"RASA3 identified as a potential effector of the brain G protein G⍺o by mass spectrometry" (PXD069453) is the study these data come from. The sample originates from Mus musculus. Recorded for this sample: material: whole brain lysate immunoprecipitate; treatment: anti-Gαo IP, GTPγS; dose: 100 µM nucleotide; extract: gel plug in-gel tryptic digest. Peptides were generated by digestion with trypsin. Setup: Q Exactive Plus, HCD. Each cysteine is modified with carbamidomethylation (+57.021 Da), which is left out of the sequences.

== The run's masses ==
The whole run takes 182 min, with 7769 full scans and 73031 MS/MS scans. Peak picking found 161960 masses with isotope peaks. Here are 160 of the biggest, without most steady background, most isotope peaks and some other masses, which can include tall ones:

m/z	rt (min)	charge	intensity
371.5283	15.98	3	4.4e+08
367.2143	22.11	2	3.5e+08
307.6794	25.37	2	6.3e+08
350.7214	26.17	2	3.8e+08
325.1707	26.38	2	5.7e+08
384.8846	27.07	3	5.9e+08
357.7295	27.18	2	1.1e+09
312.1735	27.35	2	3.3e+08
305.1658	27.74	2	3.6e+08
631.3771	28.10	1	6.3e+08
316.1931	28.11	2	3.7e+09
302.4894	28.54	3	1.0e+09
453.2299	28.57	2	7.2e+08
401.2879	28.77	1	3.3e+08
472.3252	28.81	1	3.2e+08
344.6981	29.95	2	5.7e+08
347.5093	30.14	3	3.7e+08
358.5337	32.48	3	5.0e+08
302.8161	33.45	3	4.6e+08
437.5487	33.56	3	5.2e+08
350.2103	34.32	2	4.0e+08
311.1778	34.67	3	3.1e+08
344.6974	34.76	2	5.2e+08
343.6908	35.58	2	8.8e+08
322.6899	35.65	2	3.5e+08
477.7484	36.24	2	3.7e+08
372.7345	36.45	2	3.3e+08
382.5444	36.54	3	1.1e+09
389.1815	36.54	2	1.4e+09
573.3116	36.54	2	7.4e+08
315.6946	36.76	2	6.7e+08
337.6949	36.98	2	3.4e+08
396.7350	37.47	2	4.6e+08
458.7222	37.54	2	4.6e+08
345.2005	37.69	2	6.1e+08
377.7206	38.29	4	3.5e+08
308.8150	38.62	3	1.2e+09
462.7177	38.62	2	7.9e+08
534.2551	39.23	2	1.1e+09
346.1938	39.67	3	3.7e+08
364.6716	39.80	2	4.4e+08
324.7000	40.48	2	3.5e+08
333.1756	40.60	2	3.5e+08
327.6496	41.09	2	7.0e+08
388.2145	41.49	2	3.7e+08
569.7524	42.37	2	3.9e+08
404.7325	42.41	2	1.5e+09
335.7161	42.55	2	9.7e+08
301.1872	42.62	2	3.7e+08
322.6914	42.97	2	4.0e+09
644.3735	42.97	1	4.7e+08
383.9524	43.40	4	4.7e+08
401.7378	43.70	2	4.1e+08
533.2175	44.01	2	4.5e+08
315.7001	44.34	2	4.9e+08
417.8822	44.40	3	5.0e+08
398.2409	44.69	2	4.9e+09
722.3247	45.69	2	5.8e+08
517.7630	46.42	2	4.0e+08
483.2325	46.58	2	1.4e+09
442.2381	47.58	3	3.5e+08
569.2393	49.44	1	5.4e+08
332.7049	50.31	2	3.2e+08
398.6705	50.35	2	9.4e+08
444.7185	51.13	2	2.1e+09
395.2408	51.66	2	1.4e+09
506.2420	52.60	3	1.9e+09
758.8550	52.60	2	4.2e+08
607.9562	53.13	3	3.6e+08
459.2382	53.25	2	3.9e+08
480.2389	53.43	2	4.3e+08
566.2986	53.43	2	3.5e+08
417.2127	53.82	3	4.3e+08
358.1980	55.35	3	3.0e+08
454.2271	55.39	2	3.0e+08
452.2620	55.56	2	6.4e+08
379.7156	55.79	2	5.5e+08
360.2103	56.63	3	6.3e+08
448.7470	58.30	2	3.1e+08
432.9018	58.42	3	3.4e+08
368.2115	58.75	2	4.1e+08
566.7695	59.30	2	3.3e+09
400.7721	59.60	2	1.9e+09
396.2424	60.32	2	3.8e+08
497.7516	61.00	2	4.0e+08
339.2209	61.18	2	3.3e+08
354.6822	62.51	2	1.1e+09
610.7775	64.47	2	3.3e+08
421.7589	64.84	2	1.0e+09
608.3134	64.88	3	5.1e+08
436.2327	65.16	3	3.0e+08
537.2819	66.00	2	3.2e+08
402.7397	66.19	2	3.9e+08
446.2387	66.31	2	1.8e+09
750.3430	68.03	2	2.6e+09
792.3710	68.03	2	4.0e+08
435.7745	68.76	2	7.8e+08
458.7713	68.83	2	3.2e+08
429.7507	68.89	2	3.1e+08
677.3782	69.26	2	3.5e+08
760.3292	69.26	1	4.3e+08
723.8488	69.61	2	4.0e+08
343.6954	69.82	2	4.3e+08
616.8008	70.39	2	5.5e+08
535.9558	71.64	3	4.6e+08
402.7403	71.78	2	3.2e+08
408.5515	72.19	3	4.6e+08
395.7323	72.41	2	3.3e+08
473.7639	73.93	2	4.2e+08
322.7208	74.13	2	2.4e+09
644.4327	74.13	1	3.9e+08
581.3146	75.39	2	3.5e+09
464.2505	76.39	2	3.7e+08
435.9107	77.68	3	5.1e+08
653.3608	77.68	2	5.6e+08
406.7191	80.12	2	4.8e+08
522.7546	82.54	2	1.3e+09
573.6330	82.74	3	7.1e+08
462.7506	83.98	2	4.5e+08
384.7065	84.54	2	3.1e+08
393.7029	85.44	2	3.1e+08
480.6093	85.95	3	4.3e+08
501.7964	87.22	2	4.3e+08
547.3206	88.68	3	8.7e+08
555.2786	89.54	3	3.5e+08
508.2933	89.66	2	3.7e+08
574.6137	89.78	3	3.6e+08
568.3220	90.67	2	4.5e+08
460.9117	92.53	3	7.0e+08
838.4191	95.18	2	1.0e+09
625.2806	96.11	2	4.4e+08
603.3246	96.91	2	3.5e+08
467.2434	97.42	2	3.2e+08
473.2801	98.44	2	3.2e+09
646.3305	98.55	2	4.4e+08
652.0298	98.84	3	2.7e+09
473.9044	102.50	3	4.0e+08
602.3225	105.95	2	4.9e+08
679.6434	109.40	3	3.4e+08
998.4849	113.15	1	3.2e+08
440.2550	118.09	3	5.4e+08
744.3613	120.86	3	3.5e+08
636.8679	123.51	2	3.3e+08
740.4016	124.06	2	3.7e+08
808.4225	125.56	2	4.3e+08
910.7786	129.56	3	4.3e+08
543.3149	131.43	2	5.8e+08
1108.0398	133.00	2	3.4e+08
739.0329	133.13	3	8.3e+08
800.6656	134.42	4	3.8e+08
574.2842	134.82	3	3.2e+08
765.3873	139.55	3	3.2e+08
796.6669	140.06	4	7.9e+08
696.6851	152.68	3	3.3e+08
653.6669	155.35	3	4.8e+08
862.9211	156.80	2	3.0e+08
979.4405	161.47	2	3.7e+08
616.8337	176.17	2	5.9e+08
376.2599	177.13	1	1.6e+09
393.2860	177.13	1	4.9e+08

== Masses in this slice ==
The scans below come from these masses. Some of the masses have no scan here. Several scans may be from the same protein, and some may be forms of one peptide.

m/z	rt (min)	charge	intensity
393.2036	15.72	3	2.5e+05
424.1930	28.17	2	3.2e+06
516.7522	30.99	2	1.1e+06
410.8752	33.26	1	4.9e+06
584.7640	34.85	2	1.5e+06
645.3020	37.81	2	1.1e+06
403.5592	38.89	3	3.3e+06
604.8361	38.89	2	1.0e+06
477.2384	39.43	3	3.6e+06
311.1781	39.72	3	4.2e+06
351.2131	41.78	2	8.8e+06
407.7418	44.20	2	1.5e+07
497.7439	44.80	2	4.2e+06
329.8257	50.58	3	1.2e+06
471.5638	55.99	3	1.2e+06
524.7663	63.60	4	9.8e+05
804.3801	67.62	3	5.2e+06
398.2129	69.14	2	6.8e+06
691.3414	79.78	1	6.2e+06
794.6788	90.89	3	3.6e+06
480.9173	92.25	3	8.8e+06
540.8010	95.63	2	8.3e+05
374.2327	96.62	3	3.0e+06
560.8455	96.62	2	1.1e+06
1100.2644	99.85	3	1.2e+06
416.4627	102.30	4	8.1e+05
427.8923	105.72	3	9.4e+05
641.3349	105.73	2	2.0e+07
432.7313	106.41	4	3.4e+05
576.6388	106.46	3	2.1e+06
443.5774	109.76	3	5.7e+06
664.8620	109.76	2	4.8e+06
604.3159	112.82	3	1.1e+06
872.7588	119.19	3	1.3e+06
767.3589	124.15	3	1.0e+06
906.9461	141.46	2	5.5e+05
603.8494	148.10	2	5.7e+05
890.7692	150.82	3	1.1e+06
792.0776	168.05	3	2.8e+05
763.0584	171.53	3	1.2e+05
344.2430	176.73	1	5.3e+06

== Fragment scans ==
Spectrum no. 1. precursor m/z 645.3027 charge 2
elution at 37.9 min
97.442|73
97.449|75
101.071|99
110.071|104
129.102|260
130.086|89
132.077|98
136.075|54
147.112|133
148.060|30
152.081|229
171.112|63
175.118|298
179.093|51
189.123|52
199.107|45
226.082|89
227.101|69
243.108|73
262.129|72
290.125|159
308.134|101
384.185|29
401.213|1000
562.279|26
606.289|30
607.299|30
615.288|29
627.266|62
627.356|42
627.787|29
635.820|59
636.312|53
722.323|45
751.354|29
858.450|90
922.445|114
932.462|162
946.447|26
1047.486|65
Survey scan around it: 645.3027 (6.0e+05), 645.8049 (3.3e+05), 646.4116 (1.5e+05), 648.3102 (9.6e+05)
Proposed peptides:
1. NQDPLDSTQGSK (90%)
Fragment ions:
97.442|73 none
97.449|75 none
101.071|99 Q immonium
110.071|104 none
129.102|260 y1-H2O
130.086|89 y1-NH3
132.077|98 none
136.075|54 none
147.112|133 y1
148.060|30 none
152.081|229 none
171.112|63 none
175.118|298 none
179.093|51 none
189.123|52 none
199.107|45 none
226.082|89 b2-NH3
227.101|69 none
243.108|73 b2
262.129|72 none
290.125|159 none
308.134|101 none
384.185|29 none
401.213|1000 y4-H2O
562.279|26 none
606.289|30 none
607.299|30 y6
615.288|29 none
627.266|62 none
627.356|42 none
627.787|29 none
635.820|59 none
636.312|53 none
722.323|45 y7
751.354|29 none
858.450|90 none
922.445|114 none
932.462|162 y9
946.447|26 none
1047.486|65 y10

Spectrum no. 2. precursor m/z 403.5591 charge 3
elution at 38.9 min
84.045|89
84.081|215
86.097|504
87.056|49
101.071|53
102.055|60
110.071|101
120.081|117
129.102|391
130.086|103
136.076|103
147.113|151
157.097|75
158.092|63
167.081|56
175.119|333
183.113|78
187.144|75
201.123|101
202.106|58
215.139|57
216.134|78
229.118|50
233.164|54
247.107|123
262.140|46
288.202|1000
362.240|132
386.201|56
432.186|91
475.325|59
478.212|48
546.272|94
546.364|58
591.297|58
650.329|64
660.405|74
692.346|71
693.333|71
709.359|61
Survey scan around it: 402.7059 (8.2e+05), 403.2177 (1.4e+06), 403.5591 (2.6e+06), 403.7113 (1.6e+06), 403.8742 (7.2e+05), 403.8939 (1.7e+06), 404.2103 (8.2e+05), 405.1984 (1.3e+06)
Proposed peptides:
1. QYTGVNAISKK (99%)
Fragment ions:
84.045|89 Q-NH3 immonium
84.081|215 K-NH3 immonium
86.097|504 L/I immonium
87.056|49 N immonium
101.071|53 a1
102.055|60 none
110.071|101 none
120.081|117 none
129.102|391 y1-H2O
130.086|103 y1-NH3
136.076|103 Y immonium
147.113|151 y1
157.097|75 none
158.092|63 none
167.081|56 none
175.119|333 none
183.113|78 none
187.144|75 none
201.123|101 none
202.106|58 none
215.139|57 none
216.134|78 none
229.118|50 none
233.164|54 none
247.107|123 none
262.140|46 none
288.202|1000 none
362.240|132 y3
386.201|56 internal NAIS
432.186|91 b4-H2O
475.325|59 y4
478.212|48 none
546.272|94 none
546.364|58 y5
591.297|58 none
650.329|64 none
660.405|74 y6
692.346|71 none
693.333|71 none
709.359|61 none

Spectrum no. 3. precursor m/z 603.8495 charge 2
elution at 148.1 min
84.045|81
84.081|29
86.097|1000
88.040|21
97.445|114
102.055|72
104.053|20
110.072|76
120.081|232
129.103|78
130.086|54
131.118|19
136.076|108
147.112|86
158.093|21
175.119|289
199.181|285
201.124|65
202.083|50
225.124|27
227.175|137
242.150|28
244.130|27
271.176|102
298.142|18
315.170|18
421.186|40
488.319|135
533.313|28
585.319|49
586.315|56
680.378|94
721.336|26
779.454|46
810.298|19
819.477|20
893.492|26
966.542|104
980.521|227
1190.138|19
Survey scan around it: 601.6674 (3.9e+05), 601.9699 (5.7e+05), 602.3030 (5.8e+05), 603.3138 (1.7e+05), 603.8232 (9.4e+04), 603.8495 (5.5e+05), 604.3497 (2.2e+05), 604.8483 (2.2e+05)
Proposed peptides:
1. ILSNVFCLIK (99%)
Fragment ions:
84.045|81 none
84.081|29 K-NH3 immonium
86.097|1000 L/I immonium
88.040|21 none
97.445|114 none
102.055|72 none
104.053|20 none
110.072|76 none
120.081|232 F immonium
129.103|78 y1-H2O
130.086|54 y1-NH3
131.118|19 none
136.076|108 none
147.112|86 y1
158.093|21 none
175.119|289 none
199.181|285 a2
201.124|65 internal LS
202.083|50 internal SN
225.124|27 none
227.175|137 b2
242.150|28 none
244.130|27 none
271.176|102 none
298.142|18 none
315.170|18 none
421.186|40 internal FCL
488.319|135 none
533.313|28 y4
585.319|49 none
586.315|56 none
680.378|94 y5
721.336|26 none
779.454|46 y6
810.298|19 none
819.477|20 none
893.492|26 y7
966.542|104 none
980.521|227 y8
1190.138|19 none

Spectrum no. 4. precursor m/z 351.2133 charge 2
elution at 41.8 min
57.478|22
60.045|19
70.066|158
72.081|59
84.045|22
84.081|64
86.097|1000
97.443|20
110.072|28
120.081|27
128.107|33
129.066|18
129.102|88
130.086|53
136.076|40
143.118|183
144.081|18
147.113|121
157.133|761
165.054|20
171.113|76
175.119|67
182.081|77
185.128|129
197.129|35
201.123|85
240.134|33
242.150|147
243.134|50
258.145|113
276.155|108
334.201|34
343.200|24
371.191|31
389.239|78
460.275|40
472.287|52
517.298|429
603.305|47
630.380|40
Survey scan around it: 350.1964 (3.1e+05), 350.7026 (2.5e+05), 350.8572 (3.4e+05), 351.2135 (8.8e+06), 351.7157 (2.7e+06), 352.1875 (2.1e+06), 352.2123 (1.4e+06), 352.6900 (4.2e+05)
Proposed peptides:
1. ALGALEK (99%)
Fragment ions:
57.478|22 none
60.045|19 none
70.066|158 none
72.081|59 none
84.045|22 E-H2O immonium
84.081|64 K-NH3 immonium
86.097|1000 L/I immonium
97.443|20 none
110.072|28 none
120.081|27 none
128.107|33 none
129.066|18 internal GA
129.102|88 y1-H2O
130.086|53 y1-NH3
136.076|40 none
143.118|183 internal LG-CO
144.081|18 none
147.113|121 y1
157.133|761 a2
165.054|20 none
171.113|76 internal LG
175.119|67 none
182.081|77 none
185.128|129 b2
197.129|35 none
201.123|85 none
240.134|33 none
242.150|147 b3
243.134|50 internal LE
258.145|113 y2-H2O
276.155|108 y2
334.201|34 none
343.200|24 none
371.191|31 internal GALE
389.239|78 y3
460.275|40 y4
472.287|52 none
517.298|429 y5
603.305|47 none
630.380|40 y6

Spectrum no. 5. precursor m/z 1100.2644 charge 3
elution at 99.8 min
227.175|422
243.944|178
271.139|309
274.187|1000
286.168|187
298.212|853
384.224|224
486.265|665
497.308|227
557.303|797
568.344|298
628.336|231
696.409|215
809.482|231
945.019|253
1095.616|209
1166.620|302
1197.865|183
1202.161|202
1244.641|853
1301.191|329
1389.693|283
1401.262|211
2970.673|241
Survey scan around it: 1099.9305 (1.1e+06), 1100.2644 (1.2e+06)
Proposed peptides: unassigned

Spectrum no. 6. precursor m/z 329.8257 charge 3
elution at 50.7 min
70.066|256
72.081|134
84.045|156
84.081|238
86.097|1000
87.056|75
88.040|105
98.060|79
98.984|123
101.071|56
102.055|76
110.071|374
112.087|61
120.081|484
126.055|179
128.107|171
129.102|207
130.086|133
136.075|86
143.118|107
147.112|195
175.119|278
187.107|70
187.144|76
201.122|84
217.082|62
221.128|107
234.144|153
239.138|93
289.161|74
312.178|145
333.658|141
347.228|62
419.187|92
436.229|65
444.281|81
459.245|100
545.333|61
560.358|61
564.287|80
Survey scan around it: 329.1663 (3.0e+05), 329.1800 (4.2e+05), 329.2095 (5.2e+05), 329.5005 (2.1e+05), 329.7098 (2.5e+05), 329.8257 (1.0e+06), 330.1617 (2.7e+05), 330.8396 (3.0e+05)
Proposed peptides:
1. NEGDLFHR (90%)
Fragment ions:
70.066|256 none
72.081|134 none
84.045|156 E-H2O immonium
84.081|238 none
86.097|1000 L/I immonium
87.056|75 a1
88.040|105 D immonium
98.060|79 none
98.984|123 none
101.071|56 none
102.055|76 E immonium
110.071|374 H immonium
112.087|61 R-NH3 immonium
120.081|484 F immonium
126.055|179 none
128.107|171 none
129.102|207 none
130.086|133 none
136.075|86 none
143.118|107 none
147.112|195 none
175.119|278 y1
187.107|70 none
187.144|76 none
201.122|84 none
217.082|62 none
221.128|107 none
234.144|153 none
239.138|93 none
289.161|74 none
312.178|145 y2
333.658|141 none
347.228|62 none
419.187|92 none
436.229|65 none
444.281|81 none
459.245|100 y3
545.333|61 none
560.358|61 none
564.287|80 none

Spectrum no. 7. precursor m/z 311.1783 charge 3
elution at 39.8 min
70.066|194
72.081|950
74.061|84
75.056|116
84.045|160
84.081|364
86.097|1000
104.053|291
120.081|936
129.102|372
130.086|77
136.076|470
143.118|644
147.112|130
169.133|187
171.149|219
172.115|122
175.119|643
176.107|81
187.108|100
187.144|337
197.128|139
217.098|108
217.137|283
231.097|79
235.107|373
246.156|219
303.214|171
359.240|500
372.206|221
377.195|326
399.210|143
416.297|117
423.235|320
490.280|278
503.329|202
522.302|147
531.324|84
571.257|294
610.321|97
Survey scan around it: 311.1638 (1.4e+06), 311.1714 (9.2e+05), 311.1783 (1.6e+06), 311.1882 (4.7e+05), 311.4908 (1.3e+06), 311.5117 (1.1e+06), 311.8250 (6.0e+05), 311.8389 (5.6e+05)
Proposed peptides:
1. TEPTSIRK (90%)
Fragment ions:
70.066|194 P immonium
72.081|950 none
74.061|84 y1++
75.056|116 none
84.045|160 E-H2O immonium
84.081|364 K-NH3 immonium
86.097|1000 L/I immonium
104.053|291 none
120.081|936 none
129.102|372 y1-H2O
130.086|77 y1-NH3
136.076|470 none
143.118|644 none
147.112|130 y1
169.133|187 none
171.149|219 none
172.115|122 none
175.119|643 none
176.107|81 none
187.108|100 none
187.144|337 none
197.128|139 none
217.098|108 none
217.137|283 none
231.097|79 b2
235.107|373 none
246.156|219 none
303.214|171 y2
359.240|500 none
372.206|221 none
377.195|326 none
399.210|143 none
416.297|117 y3
423.235|320 none
490.280|278 none
503.329|202 y4
522.302|147 none
531.324|84 none
571.257|294 none
610.321|97 none

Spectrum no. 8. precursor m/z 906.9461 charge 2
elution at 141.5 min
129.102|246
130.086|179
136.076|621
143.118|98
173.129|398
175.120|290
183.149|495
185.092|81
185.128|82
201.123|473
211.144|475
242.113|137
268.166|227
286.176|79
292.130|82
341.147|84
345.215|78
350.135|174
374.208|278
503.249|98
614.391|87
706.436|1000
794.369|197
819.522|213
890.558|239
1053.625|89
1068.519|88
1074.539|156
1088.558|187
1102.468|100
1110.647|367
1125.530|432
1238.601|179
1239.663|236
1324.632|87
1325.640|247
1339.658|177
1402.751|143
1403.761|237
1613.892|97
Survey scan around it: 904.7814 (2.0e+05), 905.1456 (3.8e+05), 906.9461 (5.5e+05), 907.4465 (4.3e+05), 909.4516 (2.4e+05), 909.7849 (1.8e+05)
Proposed peptides:
1. TVLCTLGGFEELQSMK (90%)
Fragment ions:
129.102|246 y1-H2O
130.086|179 y1-NH3
136.076|621 none
143.118|98 none
173.129|398 a2
175.120|290 none
183.149|495 none
185.092|81 none
185.128|82 none
201.123|473 b2
211.144|475 none
242.113|137 none
268.166|227 none
286.176|79 none
292.130|82 none
341.147|84 none
345.215|78 none
350.135|174 none
374.208|278 none
503.249|98 none
614.391|87 none
706.436|1000 none
794.369|197 none
819.522|213 none
890.558|239 none
1053.625|89 none
1068.519|88 y9
1074.539|156 none
1088.558|187 none
1102.468|100 none
1110.647|367 none
1125.530|432 y10
1238.601|179 y11
1239.663|236 none
1324.632|87 none
1325.640|247 none
1339.658|177 y12
1402.751|143 none
1403.761|237 none
1613.892|97 none

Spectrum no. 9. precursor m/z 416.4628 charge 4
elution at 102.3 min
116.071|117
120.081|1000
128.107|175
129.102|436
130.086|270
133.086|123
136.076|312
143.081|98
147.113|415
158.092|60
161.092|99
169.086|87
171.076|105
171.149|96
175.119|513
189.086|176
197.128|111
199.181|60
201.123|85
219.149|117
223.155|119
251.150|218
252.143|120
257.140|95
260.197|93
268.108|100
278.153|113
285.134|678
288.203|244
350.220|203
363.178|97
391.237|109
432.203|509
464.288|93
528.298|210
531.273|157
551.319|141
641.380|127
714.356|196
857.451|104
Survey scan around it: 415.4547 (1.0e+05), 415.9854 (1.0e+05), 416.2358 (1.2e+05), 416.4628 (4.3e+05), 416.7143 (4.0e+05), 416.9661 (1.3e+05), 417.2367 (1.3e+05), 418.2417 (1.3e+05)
Proposed peptides:
1. FHFVSSTSELHLMK (99%)
Fragment ions:
116.071|117 none
120.081|1000 F immonium
128.107|175 none
129.102|436 y1-H2O
130.086|270 y1-NH3
133.086|123 none
136.076|312 none
143.081|98 none
147.113|415 y1
158.092|60 none
161.092|99 internal ST-CO
169.086|87 none
171.076|105 internal ST-H2O
171.149|96 none
175.119|513 none
189.086|176 internal ST
197.128|111 none
199.181|60 none
201.123|85 none
219.149|117 none
223.155|119 internal LH-CO
251.150|218 internal LH
252.143|120 none
257.140|95 a2
260.197|93 none
268.108|100 none
278.153|113 y2
285.134|678 b2
288.203|244 none
350.220|203 none
363.178|97 none
391.237|109 y3
432.203|509 b3
464.288|93 none
528.298|210 y4
531.273|157 b4
551.319|141 none
641.380|127 y5
714.356|196 none
857.451|104 y7

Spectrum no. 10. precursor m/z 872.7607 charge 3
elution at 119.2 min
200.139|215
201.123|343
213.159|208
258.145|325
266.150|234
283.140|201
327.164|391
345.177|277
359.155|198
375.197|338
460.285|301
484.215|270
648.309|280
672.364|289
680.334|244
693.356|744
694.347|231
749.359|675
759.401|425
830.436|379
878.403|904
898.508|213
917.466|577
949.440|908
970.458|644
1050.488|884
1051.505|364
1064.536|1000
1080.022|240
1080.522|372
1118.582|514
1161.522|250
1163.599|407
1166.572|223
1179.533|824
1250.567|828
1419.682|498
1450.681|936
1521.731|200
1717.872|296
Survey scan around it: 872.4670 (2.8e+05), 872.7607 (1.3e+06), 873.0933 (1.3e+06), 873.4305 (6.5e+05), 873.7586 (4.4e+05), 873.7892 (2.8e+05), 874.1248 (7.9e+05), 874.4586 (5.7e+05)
Proposed peptides:
1. GTEAKPGQSNPVSIAETAETCIAER (90%)
Fragment ions:
200.139|215 internal AK
201.123|343 internal SI
213.159|208 none
258.145|325 none
266.150|234 none
283.140|201 internal PGQ
327.164|391 none
345.177|277 none
359.155|198 b4
375.197|338 y3
460.285|301 none
484.215|270 internal PGQSN
648.309|280 y5
672.364|289 none
680.334|244 none
693.356|744 none
694.347|231 none
749.359|675 y6
759.401|425 none
830.436|379 none
878.403|904 y7
898.508|213 none
917.466|577 none
949.440|908 y8
970.458|644 b10
1050.488|884 y9
1051.505|364 none
1064.536|1000 none
1080.022|240 none
1080.522|372 none
1118.582|514 none
1161.522|250 y10-H2O
1163.599|407 none
1166.572|223 b12
1179.533|824 y10
1250.567|828 y11
1419.682|498 none
1450.681|936 y13
1521.731|200 none
1717.872|296 none

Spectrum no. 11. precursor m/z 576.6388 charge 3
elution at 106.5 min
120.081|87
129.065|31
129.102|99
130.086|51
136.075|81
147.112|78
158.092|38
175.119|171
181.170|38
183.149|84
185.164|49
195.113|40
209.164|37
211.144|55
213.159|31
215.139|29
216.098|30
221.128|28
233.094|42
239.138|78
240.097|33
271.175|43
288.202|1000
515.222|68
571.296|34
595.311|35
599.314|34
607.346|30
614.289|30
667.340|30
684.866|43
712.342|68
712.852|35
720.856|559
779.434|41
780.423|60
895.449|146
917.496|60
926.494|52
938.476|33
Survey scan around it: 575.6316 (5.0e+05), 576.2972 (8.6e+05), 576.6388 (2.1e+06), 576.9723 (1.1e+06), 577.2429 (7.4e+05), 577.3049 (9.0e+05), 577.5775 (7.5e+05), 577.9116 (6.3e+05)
Proposed peptides:
1. NERDVLREELADLR (90%)
Fragment ions:
120.081|87 none
129.065|31 none
129.102|99 none
130.086|51 none
136.075|81 none
147.112|78 none
158.092|38 y1-NH3
175.119|171 y1
181.170|38 none
183.149|84 none
185.164|49 internal VL-CO
195.113|40 none
209.164|37 none
211.144|55 none
213.159|31 internal VL
215.139|29 none
216.098|30 a2
221.128|28 none
233.094|42 none
239.138|78 none
240.097|33 none
271.175|43 y2-NH3
288.202|1000 y2
515.222|68 b4
571.296|34 none
595.311|35 none
599.314|34 none
607.346|30 y10++
614.289|30 b5
667.340|30 none
684.866|43 none
712.342|68 b12-NH3++
712.852|35 none
720.856|559 b12++
779.434|41 none
780.423|60 none
895.449|146 none
917.496|60 none
926.494|52 none
938.476|33 none

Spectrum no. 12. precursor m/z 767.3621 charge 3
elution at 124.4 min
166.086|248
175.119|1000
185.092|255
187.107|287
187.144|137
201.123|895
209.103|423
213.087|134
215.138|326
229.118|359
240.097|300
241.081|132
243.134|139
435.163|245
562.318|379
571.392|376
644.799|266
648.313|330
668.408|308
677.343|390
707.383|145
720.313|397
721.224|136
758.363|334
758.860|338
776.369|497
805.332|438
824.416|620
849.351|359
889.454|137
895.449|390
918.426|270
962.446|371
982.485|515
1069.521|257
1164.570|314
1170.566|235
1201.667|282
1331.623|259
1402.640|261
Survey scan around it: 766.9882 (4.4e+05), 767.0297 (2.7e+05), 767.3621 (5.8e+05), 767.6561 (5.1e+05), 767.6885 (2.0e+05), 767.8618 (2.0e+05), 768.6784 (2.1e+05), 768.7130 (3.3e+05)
Proposed peptides:
1. ECHPPVAETLSSTLQEVNMR picked at isotope +2 (90%)
Fragment ions:
166.086|248 none
175.119|1000 y1
185.092|255 none
187.107|287 none
187.144|137 none
201.123|895 none
209.103|423 none
213.087|134 none
215.138|326 none
229.118|359 none
240.097|300 none
241.081|132 none
243.134|139 none
435.163|245 none
562.318|379 none
571.392|376 none
644.799|266 none
648.313|330 y5
668.408|308 none
677.343|390 none
707.383|145 none
720.313|397 b6
721.224|136 none
758.363|334 y6-H2O
758.860|338 none
776.369|497 y6
805.332|438 none
824.416|620 none
849.351|359 none
889.454|137 y7
895.449|390 none
918.426|270 none
962.446|371 none
982.485|515 none
1069.521|257 none
1164.570|314 y10
1170.566|235 none
1201.667|282 none
1331.623|259 none
1402.640|261 none

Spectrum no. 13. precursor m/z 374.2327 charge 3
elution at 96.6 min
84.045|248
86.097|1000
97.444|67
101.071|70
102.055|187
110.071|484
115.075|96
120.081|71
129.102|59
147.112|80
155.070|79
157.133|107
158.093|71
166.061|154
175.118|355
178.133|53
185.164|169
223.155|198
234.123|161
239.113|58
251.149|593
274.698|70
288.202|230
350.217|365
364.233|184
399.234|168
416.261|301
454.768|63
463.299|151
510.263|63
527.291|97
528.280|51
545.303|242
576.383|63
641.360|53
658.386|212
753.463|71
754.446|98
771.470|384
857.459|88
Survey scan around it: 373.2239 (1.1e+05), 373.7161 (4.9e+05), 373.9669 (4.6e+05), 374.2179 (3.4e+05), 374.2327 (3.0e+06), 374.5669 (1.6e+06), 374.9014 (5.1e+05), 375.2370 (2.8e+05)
Proposed peptides:
1. VLHLLEQIR (99%)
Fragment ions:
84.045|248 E-H2O immonium
86.097|1000 L/I immonium
97.444|67 none
101.071|70 Q immonium
102.055|187 E immonium
110.071|484 H immonium
115.075|96 none
120.081|71 none
129.102|59 none
147.112|80 none
155.070|79 none
157.133|107 none
158.093|71 y1-NH3
166.061|154 none
175.118|355 y1
178.133|53 none
185.164|169 a2
223.155|198 internal LH-CO
234.123|161 none
239.113|58 none
251.149|593 internal LH
274.698|70 none
288.202|230 y2
350.217|365 b3
364.233|184 internal LHL
399.234|168 y3-NH3
416.261|301 y3
454.768|63 y7++
463.299|151 b4
510.263|63 none
527.291|97 y4-H2O
528.280|51 y4-NH3
545.303|242 y4
576.383|63 b5
641.360|53 y5-NH3
658.386|212 y5
753.463|71 y6-H2O
754.446|98 y6-NH3
771.470|384 y6
857.459|88 none

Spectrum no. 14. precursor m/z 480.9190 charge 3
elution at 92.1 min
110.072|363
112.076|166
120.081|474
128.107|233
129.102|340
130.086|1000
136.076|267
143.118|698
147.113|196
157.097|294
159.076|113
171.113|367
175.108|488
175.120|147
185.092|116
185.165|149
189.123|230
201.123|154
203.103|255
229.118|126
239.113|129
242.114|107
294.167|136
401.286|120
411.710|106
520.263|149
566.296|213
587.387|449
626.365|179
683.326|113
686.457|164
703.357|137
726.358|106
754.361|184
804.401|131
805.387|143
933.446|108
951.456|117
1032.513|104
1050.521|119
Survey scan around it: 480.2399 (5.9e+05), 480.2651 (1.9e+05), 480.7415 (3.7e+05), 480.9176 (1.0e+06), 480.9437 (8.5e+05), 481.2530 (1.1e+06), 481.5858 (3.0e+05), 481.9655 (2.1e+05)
Proposed peptides: not identified

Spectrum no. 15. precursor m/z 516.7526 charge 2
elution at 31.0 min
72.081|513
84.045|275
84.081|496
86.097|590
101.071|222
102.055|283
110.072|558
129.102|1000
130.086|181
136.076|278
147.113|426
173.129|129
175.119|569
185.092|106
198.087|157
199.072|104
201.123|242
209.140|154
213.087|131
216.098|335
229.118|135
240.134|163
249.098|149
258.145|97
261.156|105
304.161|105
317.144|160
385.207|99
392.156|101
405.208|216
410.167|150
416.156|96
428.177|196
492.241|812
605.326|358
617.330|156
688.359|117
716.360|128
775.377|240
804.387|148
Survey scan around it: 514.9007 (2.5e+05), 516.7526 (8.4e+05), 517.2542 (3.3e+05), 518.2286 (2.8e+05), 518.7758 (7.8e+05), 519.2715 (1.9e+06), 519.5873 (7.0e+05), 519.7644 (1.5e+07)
Proposed peptides:
1. [Gln->pyro-Glu]-QTSQISGSNK (99%)
Fragment ions:
72.081|513 none
84.045|275 a1
84.081|496 K-NH3 immonium
86.097|590 L/I immonium
101.071|222 Q immonium
102.055|283 none
110.072|558 none
129.102|1000 y1-H2O
130.086|181 y1-NH3
136.076|278 none
147.113|426 y1
173.129|129 none
175.119|569 none
185.092|106 a2
198.087|157 none
199.072|104 none
201.123|242 none
209.140|154 none
213.087|131 b2
216.098|335 none
229.118|135 none
240.134|163 internal ISG-H2O
249.098|149 none
258.145|97 internal ISG
261.156|105 y2
304.161|105 none
317.144|160 internal TSQ
385.207|99 none
392.156|101 none
405.208|216 y4
410.167|150 b4-H2O
416.156|96 none
428.177|196 b4
492.241|812 y5
605.326|358 y6
617.330|156 none
688.359|117 none
716.360|128 y7-NH3
775.377|240 none
804.387|148 none

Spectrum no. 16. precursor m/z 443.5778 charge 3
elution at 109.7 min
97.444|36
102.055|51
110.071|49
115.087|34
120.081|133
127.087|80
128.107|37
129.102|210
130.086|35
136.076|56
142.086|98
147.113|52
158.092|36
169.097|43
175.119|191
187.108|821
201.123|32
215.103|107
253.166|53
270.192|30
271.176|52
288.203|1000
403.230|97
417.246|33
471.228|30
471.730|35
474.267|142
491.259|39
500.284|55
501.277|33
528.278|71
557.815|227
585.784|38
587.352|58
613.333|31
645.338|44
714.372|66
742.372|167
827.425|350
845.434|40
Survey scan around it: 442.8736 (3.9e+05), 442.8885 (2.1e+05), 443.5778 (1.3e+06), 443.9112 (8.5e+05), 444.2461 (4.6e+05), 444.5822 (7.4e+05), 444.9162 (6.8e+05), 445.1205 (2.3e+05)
Against scan 11, the neutral mass is about 399.18 Da lighter. Recurring here: that scan's y1 and y2. Moved by the same mass: that scan's b5 to 215.103 (b2 here).
Proposed peptides:
1. DVLREELADLR (99%)
Fragment ions:
97.444|36 none
102.055|51 E immonium
110.071|49 none
115.087|34 none
120.081|133 none
127.087|80 none
128.107|37 none
129.102|210 none
130.086|35 none
136.076|56 none
142.086|98 none
147.113|52 none
158.092|36 y1-NH3
169.097|43 none
175.119|191 y1
187.108|821 a2
201.123|32 none
215.103|107 b2
253.166|53 none
270.192|30 y2-H2O
271.176|52 y2-NH3
288.203|1000 y2
403.230|97 y3
417.246|33 none
471.228|30 none
471.730|35 none
474.267|142 y4
491.259|39 none
500.284|55 none
501.277|33 y8++
528.278|71 internal LREE
557.815|227 y9++
585.784|38 none
587.352|58 y5
613.333|31 b5
645.338|44 none
714.372|66 none
742.372|167 b6
827.425|350 y7-H2O
845.434|40 y7

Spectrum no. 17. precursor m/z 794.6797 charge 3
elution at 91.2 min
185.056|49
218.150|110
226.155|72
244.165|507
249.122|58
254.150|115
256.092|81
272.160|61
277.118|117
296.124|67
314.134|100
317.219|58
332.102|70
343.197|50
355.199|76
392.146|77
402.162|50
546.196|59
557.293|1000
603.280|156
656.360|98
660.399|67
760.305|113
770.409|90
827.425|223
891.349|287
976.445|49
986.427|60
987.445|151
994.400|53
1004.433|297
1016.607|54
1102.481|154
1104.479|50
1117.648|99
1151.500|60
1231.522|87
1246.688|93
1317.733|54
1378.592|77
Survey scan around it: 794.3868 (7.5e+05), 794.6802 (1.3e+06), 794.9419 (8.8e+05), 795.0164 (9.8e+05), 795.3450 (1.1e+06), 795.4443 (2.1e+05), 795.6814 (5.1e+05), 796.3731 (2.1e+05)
Proposed peptides:
1. DSAQKDDMIFEDCGNVPSEPK (99%)
Fragment ions:
185.056|49 b2-H2O
218.150|110 none
226.155|72 y2-H2O
244.165|507 y2
249.122|58 internal FE-CO
254.150|115 none
256.092|81 b3-H2O
272.160|61 none
277.118|117 internal FE
296.124|67 internal PSE-H2O
314.134|100 internal PSE
317.219|58 none
332.102|70 internal CGN
343.197|50 none
355.199|76 y3-H2O
392.146|77 internal FED
402.162|50 b4
546.196|59 none
557.293|1000 y5
603.280|156 none
656.360|98 y6
660.399|67 none
760.305|113 b7
770.409|90 y7
827.425|223 y8
891.349|287 b8
976.445|49 a9
986.427|60 b9-H2O
987.445|151 y9
994.400|53 none
1004.433|297 b9
1016.607|54 none
1102.481|154 y10
1104.479|50 none
1117.648|99 none
1151.500|60 b10
1231.522|87 y11
1246.688|93 none
1317.733|54 none
1378.592|77 y12

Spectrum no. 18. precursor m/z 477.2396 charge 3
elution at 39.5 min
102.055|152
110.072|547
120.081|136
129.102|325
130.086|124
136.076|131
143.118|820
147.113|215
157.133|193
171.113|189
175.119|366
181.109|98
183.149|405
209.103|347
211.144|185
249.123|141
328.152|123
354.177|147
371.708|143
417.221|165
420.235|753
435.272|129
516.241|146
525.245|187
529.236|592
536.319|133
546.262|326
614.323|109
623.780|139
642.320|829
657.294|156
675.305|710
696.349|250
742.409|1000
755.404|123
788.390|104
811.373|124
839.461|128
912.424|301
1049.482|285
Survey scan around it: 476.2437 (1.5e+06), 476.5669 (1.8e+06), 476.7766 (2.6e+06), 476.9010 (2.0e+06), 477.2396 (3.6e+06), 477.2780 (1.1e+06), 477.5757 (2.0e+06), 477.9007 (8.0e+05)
Proposed peptides:
1. QRDELIEENQR (99%)
Fragment ions:
102.055|152 E immonium
110.072|547 none
120.081|136 none
129.102|325 none
130.086|124 none
136.076|131 none
143.118|820 none
147.113|215 none
157.133|193 none
171.113|189 none
175.119|366 y1
181.109|98 none
183.149|405 none
209.103|347 none
211.144|185 none
249.123|141 none
328.152|123 none
354.177|147 none
371.708|143 none
417.221|165 y3
420.235|753 none
435.272|129 none
516.241|146 none
525.245|187 none
529.236|592 b4
536.319|133 none
546.262|326 y4
614.323|109 a5
623.780|139 none
642.320|829 b5
657.294|156 y5-H2O
675.305|710 y5
696.349|250 none
742.409|1000 none
755.404|123 b6
788.390|104 y6
811.373|124 none
839.461|128 none
912.424|301 none
1049.482|285 none

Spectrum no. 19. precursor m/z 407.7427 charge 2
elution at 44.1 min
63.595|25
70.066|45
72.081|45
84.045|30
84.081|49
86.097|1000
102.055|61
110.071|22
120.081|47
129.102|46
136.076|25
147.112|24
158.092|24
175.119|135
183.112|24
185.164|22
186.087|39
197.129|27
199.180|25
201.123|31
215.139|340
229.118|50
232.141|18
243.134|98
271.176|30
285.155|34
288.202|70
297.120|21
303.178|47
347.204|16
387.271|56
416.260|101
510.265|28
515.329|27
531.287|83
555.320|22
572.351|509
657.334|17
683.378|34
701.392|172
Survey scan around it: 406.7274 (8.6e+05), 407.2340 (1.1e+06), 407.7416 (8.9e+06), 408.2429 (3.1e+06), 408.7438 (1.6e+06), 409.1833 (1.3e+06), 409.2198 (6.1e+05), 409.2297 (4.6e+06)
Proposed peptides:
1. LEGQVLR (98%)
Fragment ions:
63.595|25 none
70.066|45 none
72.081|45 V immonium
84.045|30 E-H2O immonium
84.081|49 none
86.097|1000 L/I immonium
102.055|61 E immonium
110.071|22 none
120.081|47 none
129.102|46 none
136.076|25 none
147.112|24 none
158.092|24 y1-NH3
175.119|135 y1
183.112|24 none
185.164|22 none
186.087|39 internal GQ
197.129|27 none
199.180|25 none
201.123|31 none
215.139|340 a2
229.118|50 none
232.141|18 none
243.134|98 b2
271.176|30 y2-NH3
285.155|34 internal GQV
288.202|70 y2
297.120|21 none
303.178|47 none
347.204|16 none
387.271|56 y3
416.260|101 none
510.265|28 none
515.329|27 y4
531.287|83 none
555.320|22 y5-NH3
572.351|509 y5
657.334|17 none
683.378|34 y6-H2O
701.392|172 y6

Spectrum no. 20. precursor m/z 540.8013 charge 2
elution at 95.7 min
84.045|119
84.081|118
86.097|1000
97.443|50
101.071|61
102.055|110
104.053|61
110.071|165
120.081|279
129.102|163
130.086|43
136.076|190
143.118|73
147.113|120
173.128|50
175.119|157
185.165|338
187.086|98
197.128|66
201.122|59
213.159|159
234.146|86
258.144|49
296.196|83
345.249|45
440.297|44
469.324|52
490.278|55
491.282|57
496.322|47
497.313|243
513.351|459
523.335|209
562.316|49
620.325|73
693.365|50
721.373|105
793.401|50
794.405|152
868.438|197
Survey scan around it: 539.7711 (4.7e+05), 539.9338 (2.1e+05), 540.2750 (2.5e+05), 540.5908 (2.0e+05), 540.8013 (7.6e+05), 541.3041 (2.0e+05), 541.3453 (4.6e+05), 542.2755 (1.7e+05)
Proposed peptides:
1. VLFTSLADSK (99%)
Fragment ions:
84.045|119 none
84.081|118 K-NH3 immonium
86.097|1000 L/I immonium
97.443|50 none
101.071|61 none
102.055|110 none
104.053|61 none
110.071|165 none
120.081|279 F immonium
129.102|163 y1-H2O
130.086|43 y1-NH3
136.076|190 none
143.118|73 none
147.113|120 y1
173.128|50 internal SL-CO
175.119|157 none
185.165|338 a2
187.086|98 none
197.128|66 none
201.122|59 internal SL
213.159|159 b2
234.146|86 y2
258.144|49 y5-H2O++
296.196|83 none
345.249|45 none
440.297|44 none
469.324|52 none
490.278|55 none
491.282|57 none
496.322|47 none
497.313|243 none
513.351|459 none
523.335|209 none
562.316|49 none
620.325|73 y6
693.365|50 none
721.373|105 y7
793.401|50 none
794.405|152 none
868.438|197 y8

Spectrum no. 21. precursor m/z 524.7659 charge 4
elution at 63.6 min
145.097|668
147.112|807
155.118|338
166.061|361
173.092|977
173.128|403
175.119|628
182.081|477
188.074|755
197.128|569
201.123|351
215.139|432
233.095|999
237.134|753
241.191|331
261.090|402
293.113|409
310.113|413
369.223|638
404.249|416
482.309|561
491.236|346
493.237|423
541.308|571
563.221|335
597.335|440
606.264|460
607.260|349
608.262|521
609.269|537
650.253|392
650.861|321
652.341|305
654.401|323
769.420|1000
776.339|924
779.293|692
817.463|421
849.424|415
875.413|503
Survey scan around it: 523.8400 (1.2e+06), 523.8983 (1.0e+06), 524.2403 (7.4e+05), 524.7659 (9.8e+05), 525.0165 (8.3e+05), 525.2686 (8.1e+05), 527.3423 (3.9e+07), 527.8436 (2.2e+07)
Proposed peptides:
1. MESSINHISQTVDIHKEK (90%)
Fragment ions:
145.097|668 none
147.112|807 y1
155.118|338 none
166.061|361 none
173.092|977 none
173.128|403 none
175.119|628 none
182.081|477 none
188.074|755 none
197.128|569 none
201.123|351 none
215.139|432 none
233.095|999 a2
237.134|753 none
241.191|331 none
261.090|402 b2
293.113|409 none
310.113|413 none
369.223|638 none
404.249|416 y3
482.309|561 none
491.236|346 none
493.237|423 none
541.308|571 y4
563.221|335 none
597.335|440 none
606.264|460 none
607.260|349 none
608.262|521 none
609.269|537 none
650.253|392 none
650.861|321 none
652.341|305 none
654.401|323 none
769.420|1000 y6
776.339|924 none
779.293|692 none
817.463|421 none
849.424|415 none
875.413|503 none

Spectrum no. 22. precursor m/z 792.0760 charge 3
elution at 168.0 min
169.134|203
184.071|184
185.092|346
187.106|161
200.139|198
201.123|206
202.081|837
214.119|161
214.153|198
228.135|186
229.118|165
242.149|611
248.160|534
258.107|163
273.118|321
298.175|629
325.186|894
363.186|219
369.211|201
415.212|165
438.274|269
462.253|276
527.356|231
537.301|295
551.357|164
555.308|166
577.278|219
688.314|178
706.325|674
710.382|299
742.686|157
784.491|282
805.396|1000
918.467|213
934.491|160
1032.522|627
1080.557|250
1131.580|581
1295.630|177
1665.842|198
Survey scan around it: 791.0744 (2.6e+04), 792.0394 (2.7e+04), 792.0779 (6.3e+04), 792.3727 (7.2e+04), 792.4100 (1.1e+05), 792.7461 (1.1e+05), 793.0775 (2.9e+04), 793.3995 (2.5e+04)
Proposed peptides:
1. NSAPVQILQEYVNLVEDVDTK (99%)
Fragment ions:
169.134|203 none
184.071|184 b2-H2O
185.092|346 none
187.106|161 none
200.139|198 internal VQ-CO
201.123|206 internal VE-CO
202.081|837 b2
214.119|161 internal VN
214.153|198 internal QI-CO
228.135|186 internal VQ
229.118|165 internal VE
242.149|611 internal QI
248.160|534 y2
258.107|163 internal QE
273.118|321 b3
298.175|629 none
325.186|894 internal PVQ
363.186|219 y3
369.211|201 none
415.212|165 none
438.274|269 none
462.253|276 y4
527.356|231 none
537.301|295 none
551.357|164 internal PVQIL
555.308|166 none
577.278|219 y5
688.314|178 y6-H2O
706.325|674 y6
710.382|299 b7
742.686|157 none
784.491|282 none
805.396|1000 y7
918.467|213 y8
934.491|160 b9-NH3
1032.522|627 y9
1080.557|250 b10
1131.580|581 y10
1295.630|177 none
1665.842|198 none

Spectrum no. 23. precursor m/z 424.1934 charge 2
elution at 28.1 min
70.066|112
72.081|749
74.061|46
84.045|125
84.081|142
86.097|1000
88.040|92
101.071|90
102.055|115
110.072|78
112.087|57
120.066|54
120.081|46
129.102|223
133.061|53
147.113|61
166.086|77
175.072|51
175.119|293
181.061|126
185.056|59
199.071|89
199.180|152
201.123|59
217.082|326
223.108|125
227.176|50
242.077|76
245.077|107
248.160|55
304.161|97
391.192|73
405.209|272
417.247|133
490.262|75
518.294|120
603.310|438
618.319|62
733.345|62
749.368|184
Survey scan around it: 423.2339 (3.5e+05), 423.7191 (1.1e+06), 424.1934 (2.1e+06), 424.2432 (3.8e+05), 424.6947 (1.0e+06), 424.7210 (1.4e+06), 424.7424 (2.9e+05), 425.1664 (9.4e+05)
Proposed peptides:
1. EDGEEIR (80%)
Fragment ions:
70.066|112 none
72.081|749 none
74.061|46 none
84.045|125 E-H2O immonium
84.081|142 none
86.097|1000 L/I immonium
88.040|92 D immonium
101.071|90 none
102.055|115 a1
110.072|78 none
112.087|57 R-NH3 immonium
120.066|54 none
120.081|46 none
129.102|223 none
133.061|53 none
147.113|61 none
166.086|77 none
175.072|51 none
175.119|293 y1
181.061|126 none
185.056|59 none
199.071|89 none
199.180|152 none
201.123|59 none
217.082|326 a2
223.108|125 none
227.176|50 none
242.077|76 none
245.077|107 b2
248.160|55 none
304.161|97 none
391.192|73 none
405.209|272 none
417.247|133 y3
490.262|75 none
518.294|120 none
603.310|438 y5
618.319|62 none
733.345|62 none
749.368|184 none

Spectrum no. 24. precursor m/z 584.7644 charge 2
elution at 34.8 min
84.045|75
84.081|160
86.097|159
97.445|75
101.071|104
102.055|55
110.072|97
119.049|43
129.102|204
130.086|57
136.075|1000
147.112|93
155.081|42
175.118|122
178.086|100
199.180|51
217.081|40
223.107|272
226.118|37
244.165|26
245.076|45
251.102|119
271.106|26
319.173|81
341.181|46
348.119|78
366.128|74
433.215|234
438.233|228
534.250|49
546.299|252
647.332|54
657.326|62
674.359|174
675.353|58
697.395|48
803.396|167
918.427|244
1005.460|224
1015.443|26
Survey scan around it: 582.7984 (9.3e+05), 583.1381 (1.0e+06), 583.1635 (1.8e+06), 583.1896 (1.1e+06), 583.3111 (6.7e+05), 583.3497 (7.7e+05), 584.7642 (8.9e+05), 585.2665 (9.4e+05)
Proposed peptides:
1. YSDEQLNSGR (99%)
Fragment ions:
84.045|75 E-H2O immonium
84.081|160 none
86.097|159 L/I immonium
97.445|75 none
101.071|104 Q immonium
102.055|55 E immonium
110.072|97 none
119.049|43 none
129.102|204 none
130.086|57 none
136.075|1000 Y immonium
147.112|93 none
155.081|42 none
175.118|122 y1
178.086|100 none
199.180|51 none
217.081|40 internal DE-CO
223.107|272 a2
226.118|37 none
244.165|26 none
245.076|45 internal DE
251.102|119 b2
271.106|26 none
319.173|81 y3
341.181|46 none
348.119|78 b3-H2O
366.128|74 b3
433.215|234 y4
438.233|228 none
534.250|49 none
546.299|252 y5
647.332|54 none
657.326|62 y6-NH3
674.359|174 y6
675.353|58 none
697.395|48 none
803.396|167 y7
918.427|244 y8
1005.460|224 y9
1015.443|26 none

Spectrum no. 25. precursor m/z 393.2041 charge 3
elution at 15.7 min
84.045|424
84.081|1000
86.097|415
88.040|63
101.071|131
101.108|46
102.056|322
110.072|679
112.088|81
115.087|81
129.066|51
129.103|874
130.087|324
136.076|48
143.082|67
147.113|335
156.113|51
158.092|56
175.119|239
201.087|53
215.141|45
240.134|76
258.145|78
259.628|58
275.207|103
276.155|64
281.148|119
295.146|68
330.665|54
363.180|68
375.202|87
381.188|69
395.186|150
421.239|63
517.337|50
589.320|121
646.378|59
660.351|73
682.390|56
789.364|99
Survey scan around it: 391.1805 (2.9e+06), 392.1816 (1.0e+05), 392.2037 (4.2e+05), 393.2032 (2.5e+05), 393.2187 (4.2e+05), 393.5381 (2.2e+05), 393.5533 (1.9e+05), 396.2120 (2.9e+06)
Proposed peptides:
1. HKDHAAEIEK (99%)
Fragment ions:
84.045|424 E-H2O immonium
84.081|1000 K-NH3 immonium
86.097|415 L/I immonium
88.040|63 D immonium
101.071|131 none
101.108|46 K immonium
102.056|322 E immonium
110.072|679 H immonium
112.088|81 none
115.087|81 none
129.066|51 none
129.103|874 y1-H2O
130.087|324 y1-NH3
136.076|48 none
143.082|67 none
147.113|335 y1
156.113|51 none
158.092|56 none
175.119|239 none
201.087|53 none
215.141|45 none
240.134|76 none
258.145|78 y2-H2O
259.628|58 b4++
275.207|103 none
276.155|64 y2
281.148|119 none
295.146|68 b5++
330.665|54 b6++
363.180|68 b3-H2O
375.202|87 none
381.188|69 b3
395.186|150 b7++
421.239|63 none
517.337|50 none
589.320|121 y5
646.378|59 none
660.351|73 y6
682.390|56 none
789.364|99 b7

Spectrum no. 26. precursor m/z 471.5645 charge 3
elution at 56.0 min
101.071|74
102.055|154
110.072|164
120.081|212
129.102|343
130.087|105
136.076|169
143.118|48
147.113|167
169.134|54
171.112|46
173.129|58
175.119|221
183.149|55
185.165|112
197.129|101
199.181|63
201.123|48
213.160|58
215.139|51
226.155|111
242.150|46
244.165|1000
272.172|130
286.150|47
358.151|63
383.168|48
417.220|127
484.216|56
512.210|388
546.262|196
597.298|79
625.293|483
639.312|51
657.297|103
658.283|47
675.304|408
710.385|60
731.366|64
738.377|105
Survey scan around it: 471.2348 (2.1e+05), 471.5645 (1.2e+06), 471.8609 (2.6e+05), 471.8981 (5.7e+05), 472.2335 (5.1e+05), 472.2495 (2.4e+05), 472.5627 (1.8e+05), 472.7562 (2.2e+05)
Against scan 18, the neutral mass is about 17.03 Da lighter. Shared peaks include scan 18's y1, y3, y4 and y5. Moved by the same mass: scan 18's b4 to 512.210, b5 to 625.293, b6 to 738.377.
Proposed peptides:
1. [Gln->pyro-Glu]-QRDELIEENQR (99%)
Fragment ions:
101.071|74 Q immonium
102.055|154 E immonium
110.072|164 none
120.081|212 none
129.102|343 none
130.087|105 none
136.076|169 none
143.118|48 none
147.113|167 none
169.134|54 none
171.112|46 none
173.129|58 none
175.119|221 y1
183.149|55 none
185.165|112 none
197.129|101 none
199.181|63 none
201.123|48 none
213.160|58 none
215.139|51 none
226.155|111 none
242.150|46 none
244.165|1000 none
272.172|130 none
286.150|47 y2-NH3
358.151|63 none
383.168|48 b3
417.220|127 y3
484.216|56 a4
512.210|388 b4
546.262|196 y4
597.298|79 a5
625.293|483 b5
639.312|51 none
657.297|103 y5-H2O
658.283|47 y5-NH3
675.304|408 y5
710.385|60 a6
731.366|64 none
738.377|105 b6

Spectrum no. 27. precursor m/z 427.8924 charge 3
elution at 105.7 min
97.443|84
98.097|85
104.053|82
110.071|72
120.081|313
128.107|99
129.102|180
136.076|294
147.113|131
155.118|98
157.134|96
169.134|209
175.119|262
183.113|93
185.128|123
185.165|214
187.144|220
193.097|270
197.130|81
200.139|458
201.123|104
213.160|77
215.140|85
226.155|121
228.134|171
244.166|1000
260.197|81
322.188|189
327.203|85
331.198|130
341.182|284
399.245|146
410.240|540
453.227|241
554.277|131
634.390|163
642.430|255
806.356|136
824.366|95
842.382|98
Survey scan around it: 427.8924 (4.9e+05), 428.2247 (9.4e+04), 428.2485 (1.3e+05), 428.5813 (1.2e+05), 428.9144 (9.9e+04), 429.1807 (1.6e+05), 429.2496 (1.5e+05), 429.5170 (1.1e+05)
Proposed peptides:
1. NIVLSGGSTMFR (99%)
Fragment ions:
97.443|84 none
98.097|85 none
104.053|82 M immonium
110.071|72 none
120.081|313 F immonium
128.107|99 none
129.102|180 none
136.076|294 none
147.113|131 none
155.118|98 none
157.134|96 none
169.134|209 none
175.119|262 y1
183.113|93 none
185.128|123 none
185.165|214 none
187.144|220 none
193.097|270 none
197.130|81 none
200.139|458 a2
201.123|104 none
213.160|77 none
215.140|85 none
226.155|121 none
228.134|171 b2
244.166|1000 none
260.197|81 none
322.188|189 y2
327.203|85 b3
331.198|130 none
341.182|284 none
399.245|146 none
410.240|540 none
453.227|241 y3
554.277|131 y4
634.390|163 none
642.430|255 none
806.356|136 none
824.366|95 y8-H2O
842.382|98 y8

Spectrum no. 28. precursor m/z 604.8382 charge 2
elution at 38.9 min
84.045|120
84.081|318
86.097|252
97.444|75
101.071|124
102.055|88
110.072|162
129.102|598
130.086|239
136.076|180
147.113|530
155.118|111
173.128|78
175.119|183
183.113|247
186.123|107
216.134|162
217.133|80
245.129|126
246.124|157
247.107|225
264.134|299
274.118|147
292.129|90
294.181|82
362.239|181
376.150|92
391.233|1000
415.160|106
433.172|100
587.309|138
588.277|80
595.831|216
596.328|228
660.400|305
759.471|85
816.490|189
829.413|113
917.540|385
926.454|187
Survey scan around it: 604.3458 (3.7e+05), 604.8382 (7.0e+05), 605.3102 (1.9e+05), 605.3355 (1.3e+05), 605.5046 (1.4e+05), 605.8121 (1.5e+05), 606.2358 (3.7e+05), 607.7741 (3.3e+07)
The same neutral mass as scan 2, in a different charge state and at about the same time. Shared peaks include that scan's y1, y3 and y6.
Proposed peptides:
1. QYTGVNAISKK (99%)
Fragment ions:
84.045|120 Q-NH3 immonium
84.081|318 K-NH3 immonium
86.097|252 L/I immonium
97.444|75 none
101.071|124 a1
102.055|88 none
110.072|162 none
129.102|598 y1-H2O
130.086|239 y1-NH3
136.076|180 Y immonium
147.113|530 y1
155.118|111 none
173.128|78 none
175.119|183 none
183.113|247 none
186.123|107 none
216.134|162 internal SK
217.133|80 none
245.129|126 none
246.124|157 none
247.107|225 none
264.134|299 a2
274.118|147 b2-H2O
292.129|90 b2
294.181|82 none
362.239|181 y3
376.150|92 b3-NH3
391.233|1000 none
415.160|106 none
433.172|100 b4-NH3
587.309|138 none
588.277|80 none
595.831|216 prec-H2O++
596.328|228 prec-H2O++ 13C
660.400|305 y6
759.471|85 y7
816.490|189 y8
829.413|113 b8-H2O
917.540|385 y9
926.454|187 none

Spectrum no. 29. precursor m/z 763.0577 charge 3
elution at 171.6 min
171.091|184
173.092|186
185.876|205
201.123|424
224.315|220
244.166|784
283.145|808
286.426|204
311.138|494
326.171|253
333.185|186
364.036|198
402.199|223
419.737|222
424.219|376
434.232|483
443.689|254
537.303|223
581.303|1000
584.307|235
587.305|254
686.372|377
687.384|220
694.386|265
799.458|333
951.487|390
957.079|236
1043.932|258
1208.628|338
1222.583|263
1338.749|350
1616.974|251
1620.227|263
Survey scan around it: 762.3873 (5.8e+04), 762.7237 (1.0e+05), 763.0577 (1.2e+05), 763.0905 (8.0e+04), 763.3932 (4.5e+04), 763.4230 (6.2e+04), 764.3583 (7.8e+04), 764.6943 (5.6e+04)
Proposed peptides:
1. TDSQTLLATFGSLEQLFTASR picked at isotope +1 (90%)
Fragment ions:
171.091|184 none
173.092|186 none
185.876|205 none
201.123|424 none
224.315|220 none
244.166|784 none
283.145|808 none
286.426|204 none
311.138|494 none
326.171|253 none
333.185|186 y3
364.036|198 none
402.199|223 none
419.737|222 none
424.219|376 none
434.232|483 y4
443.689|254 none
537.303|223 none
581.303|1000 y5
584.307|235 none
587.305|254 none
686.372|377 none
687.384|220 none
694.386|265 y6
799.458|333 none
951.487|390 y8
957.079|236 none
1043.932|258 none
1208.628|338 y11
1222.583|263 b12
1338.749|350 none
1616.974|251 none
1620.227|263 none

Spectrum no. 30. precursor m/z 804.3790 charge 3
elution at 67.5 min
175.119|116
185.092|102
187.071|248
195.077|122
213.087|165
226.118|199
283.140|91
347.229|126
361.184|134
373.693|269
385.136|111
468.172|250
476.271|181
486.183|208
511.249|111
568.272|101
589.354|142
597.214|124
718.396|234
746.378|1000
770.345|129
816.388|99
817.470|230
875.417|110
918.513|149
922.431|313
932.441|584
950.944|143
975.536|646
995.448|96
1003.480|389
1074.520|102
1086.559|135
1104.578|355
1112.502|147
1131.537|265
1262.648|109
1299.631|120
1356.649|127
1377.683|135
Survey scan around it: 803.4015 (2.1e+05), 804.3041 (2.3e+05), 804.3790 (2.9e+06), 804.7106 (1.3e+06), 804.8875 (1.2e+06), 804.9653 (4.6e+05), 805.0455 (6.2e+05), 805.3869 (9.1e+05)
Proposed peptides: no confident match

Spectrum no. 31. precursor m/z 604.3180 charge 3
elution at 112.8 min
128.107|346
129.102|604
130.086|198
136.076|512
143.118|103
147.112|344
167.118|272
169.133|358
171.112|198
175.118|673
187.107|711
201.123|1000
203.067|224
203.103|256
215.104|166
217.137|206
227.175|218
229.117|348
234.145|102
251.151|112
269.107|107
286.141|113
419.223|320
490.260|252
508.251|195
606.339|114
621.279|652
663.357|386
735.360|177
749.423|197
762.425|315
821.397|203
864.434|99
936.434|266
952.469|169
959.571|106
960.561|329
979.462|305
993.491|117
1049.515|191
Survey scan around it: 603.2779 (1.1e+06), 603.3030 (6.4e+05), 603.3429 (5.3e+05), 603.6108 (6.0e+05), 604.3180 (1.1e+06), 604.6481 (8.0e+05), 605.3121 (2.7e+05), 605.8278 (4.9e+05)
Proposed peptides:
1. LHNLQGVLDSLSDGQSK (90%)
Fragment ions:
128.107|346 none
129.102|604 y1-H2O
130.086|198 y1-NH3
136.076|512 none
143.118|103 none
147.112|344 y1
167.118|272 none
169.133|358 none
171.112|198 none
175.118|673 none
187.107|711 none
201.123|1000 none
203.067|224 none
203.103|256 none
215.104|166 none
217.137|206 none
227.175|218 none
229.117|348 none
234.145|102 y2
251.151|112 b2
269.107|107 none
286.141|113 none
419.223|320 y4
490.260|252 none
508.251|195 none
606.339|114 b5
621.279|652 y6
663.357|386 b6
735.360|177 none
749.423|197 none
762.425|315 b7
821.397|203 y8
864.434|99 none
936.434|266 y9
952.469|169 none
959.571|106 none
960.561|329 none
979.462|305 none
993.491|117 none
1049.515|191 y10

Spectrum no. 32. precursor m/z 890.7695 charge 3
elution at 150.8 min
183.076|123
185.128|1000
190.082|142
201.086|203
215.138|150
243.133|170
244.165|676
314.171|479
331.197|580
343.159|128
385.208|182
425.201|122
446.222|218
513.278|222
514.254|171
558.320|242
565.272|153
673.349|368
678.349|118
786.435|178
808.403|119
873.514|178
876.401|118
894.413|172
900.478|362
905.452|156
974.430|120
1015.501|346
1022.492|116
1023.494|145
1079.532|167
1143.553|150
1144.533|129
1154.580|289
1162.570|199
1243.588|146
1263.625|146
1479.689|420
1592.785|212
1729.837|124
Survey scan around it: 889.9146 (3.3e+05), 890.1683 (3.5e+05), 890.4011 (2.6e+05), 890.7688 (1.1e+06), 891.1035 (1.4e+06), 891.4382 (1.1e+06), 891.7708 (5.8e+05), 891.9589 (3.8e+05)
Proposed peptides:
1. ALEAELDAQHLSETFDNIDNLSPK (99%)
Fragment ions:
183.076|123 internal EA-H2O
185.128|1000 b2
190.082|142 none
201.086|203 internal EA
215.138|150 internal LE-CO
243.133|170 internal LE
244.165|676 y2
314.171|479 b3
331.197|580 y3
343.159|128 internal DNI
385.208|182 b4
425.201|122 none
446.222|218 none
513.278|222 none
514.254|171 b5
558.320|242 y5
565.272|153 none
673.349|368 y6
678.349|118 none
786.435|178 y7
808.403|119 none
873.514|178 none
876.401|118 none
894.413|172 none
900.478|362 y8
905.452|156 none
974.430|120 none
1015.501|346 y9
1022.492|116 y18++
1023.494|145 none
1079.532|167 none
1143.553|150 y20++
1144.533|129 none
1154.580|289 none
1162.570|199 y10
1243.588|146 y22++
1263.625|146 y11
1479.689|420 y13
1592.785|212 y14
1729.837|124 y15

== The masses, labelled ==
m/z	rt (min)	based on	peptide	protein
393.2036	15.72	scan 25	HKDHAAEIEK	Syne1
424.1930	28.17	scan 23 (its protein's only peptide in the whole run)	EDGEEIR (uncertain)	Uncharacterized protein (Q3UHB9), if the peptide is right (rests on one peptide)
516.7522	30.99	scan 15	[Gln->pyro-Glu]-QTSQISGSNK	Apc
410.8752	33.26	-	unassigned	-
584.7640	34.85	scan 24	YSDEQLNSGR	Apc
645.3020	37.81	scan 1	NQDPLDSTQGSK	Washc2
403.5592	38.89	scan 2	QYTGVNAISKK	Actr3
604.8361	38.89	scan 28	QYTGVNAISKK	Actr3
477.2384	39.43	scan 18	QRDELIEENQR	Lrrfip2
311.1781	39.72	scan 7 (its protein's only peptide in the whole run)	TEPTSIRK	Lad1 (rests on one peptide)
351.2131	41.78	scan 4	ALGALEK	Lrrfip2
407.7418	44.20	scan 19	LEGQVLR	Lrrfip2
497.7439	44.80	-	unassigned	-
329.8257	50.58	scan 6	NEGDLFHR	Dock4
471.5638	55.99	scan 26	[Gln->pyro-Glu]-QRDELIEENQR	Lrrfip2
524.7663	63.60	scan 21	MESSINHISQTVDIHKEK	Abi1 (or a close relative)
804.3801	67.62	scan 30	unassigned	-
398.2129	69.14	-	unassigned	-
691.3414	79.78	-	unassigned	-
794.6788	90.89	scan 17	DSAQKDDMIFEDCGNVPSEPK	Atp1b1
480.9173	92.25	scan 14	unassigned	-
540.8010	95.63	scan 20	VLFTSLADSK	Syne1
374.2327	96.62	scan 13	VLHLLEQIR	Apc
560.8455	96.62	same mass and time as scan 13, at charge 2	VLHLLEQIR	Apc
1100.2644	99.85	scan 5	unassigned	-
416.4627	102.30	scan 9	FHFVSSTSELHLMK	Syne1
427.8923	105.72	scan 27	NIVLSGGSTMFR	Actr3
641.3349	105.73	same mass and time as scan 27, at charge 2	NIVLSGGSTMFR	Actr3
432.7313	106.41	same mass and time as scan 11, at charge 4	NERDVLREELADLR	Lrrfip2
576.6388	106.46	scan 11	NERDVLREELADLR	Lrrfip2
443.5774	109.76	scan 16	DVLREELADLR	Lrrfip2
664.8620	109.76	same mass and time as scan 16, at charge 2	DVLREELADLR	Lrrfip2
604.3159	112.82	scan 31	LHNLQGVLDSLSDGQSK	Syne1
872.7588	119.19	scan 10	GTEAKPGQSNPVSIAETAETCIAER	Apc
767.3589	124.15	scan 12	ECHPPVAETLSSTLQEVNMR picked at isotope +2	Syne1
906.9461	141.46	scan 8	TVLCTLGGFEELQSMK	Strip1
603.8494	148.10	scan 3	ILSNVFCLIK	Dock4
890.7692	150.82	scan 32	ALEAELDAQHLSETFDNIDNLSPK	Apc
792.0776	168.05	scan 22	NSAPVQILQEYVNLVEDVDTK	Vipas39
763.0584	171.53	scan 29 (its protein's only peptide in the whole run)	TDSQTLLATFGSLEQLFTASR picked at isotope +1	Ercc1 (rests on one peptide)
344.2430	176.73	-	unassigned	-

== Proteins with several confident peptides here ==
- Scans 2, 27 and 28: 2 peptides of Actin-related protein 3 (Actr3, Q99JY9). These scans cover residues 255-265 and 318-329 of its 418 residues.
- Scans 3 and 6: 2 peptides of Dedicator of cytokinesis protein 4 (Dock4, P59764). These scans cover residues 107-114 and 854-863 of its 1978 residues.
- Scans 4, 11, 16, 18, 19 and 26: 5 peptides of Leucine-rich repeat flightless-interacting protein 2 (Lrrfip2, A0A668KLE1). These scans cover residues 452-462, 487-493, 503-516 and 655-661 of its 722 residues.
- Scans 9, 12, 20, 25 and 31: 5 peptides of Nesprin-1 (Syne1, Q6ZWR6). These scans cover residues 489-502, 1804-1813, 2444-2460, 6498-6507 and 7203-7222 of its 8799 residues.
- Scans 10, 13, 15, 24 and 32: 5 peptides of Adenomatous polyposis coli protein (Apc, Q61315). These scans cover residues 404-412, 757-780, 1029-1038, 2288-2297 and 2737-2761 of its 2845 residues.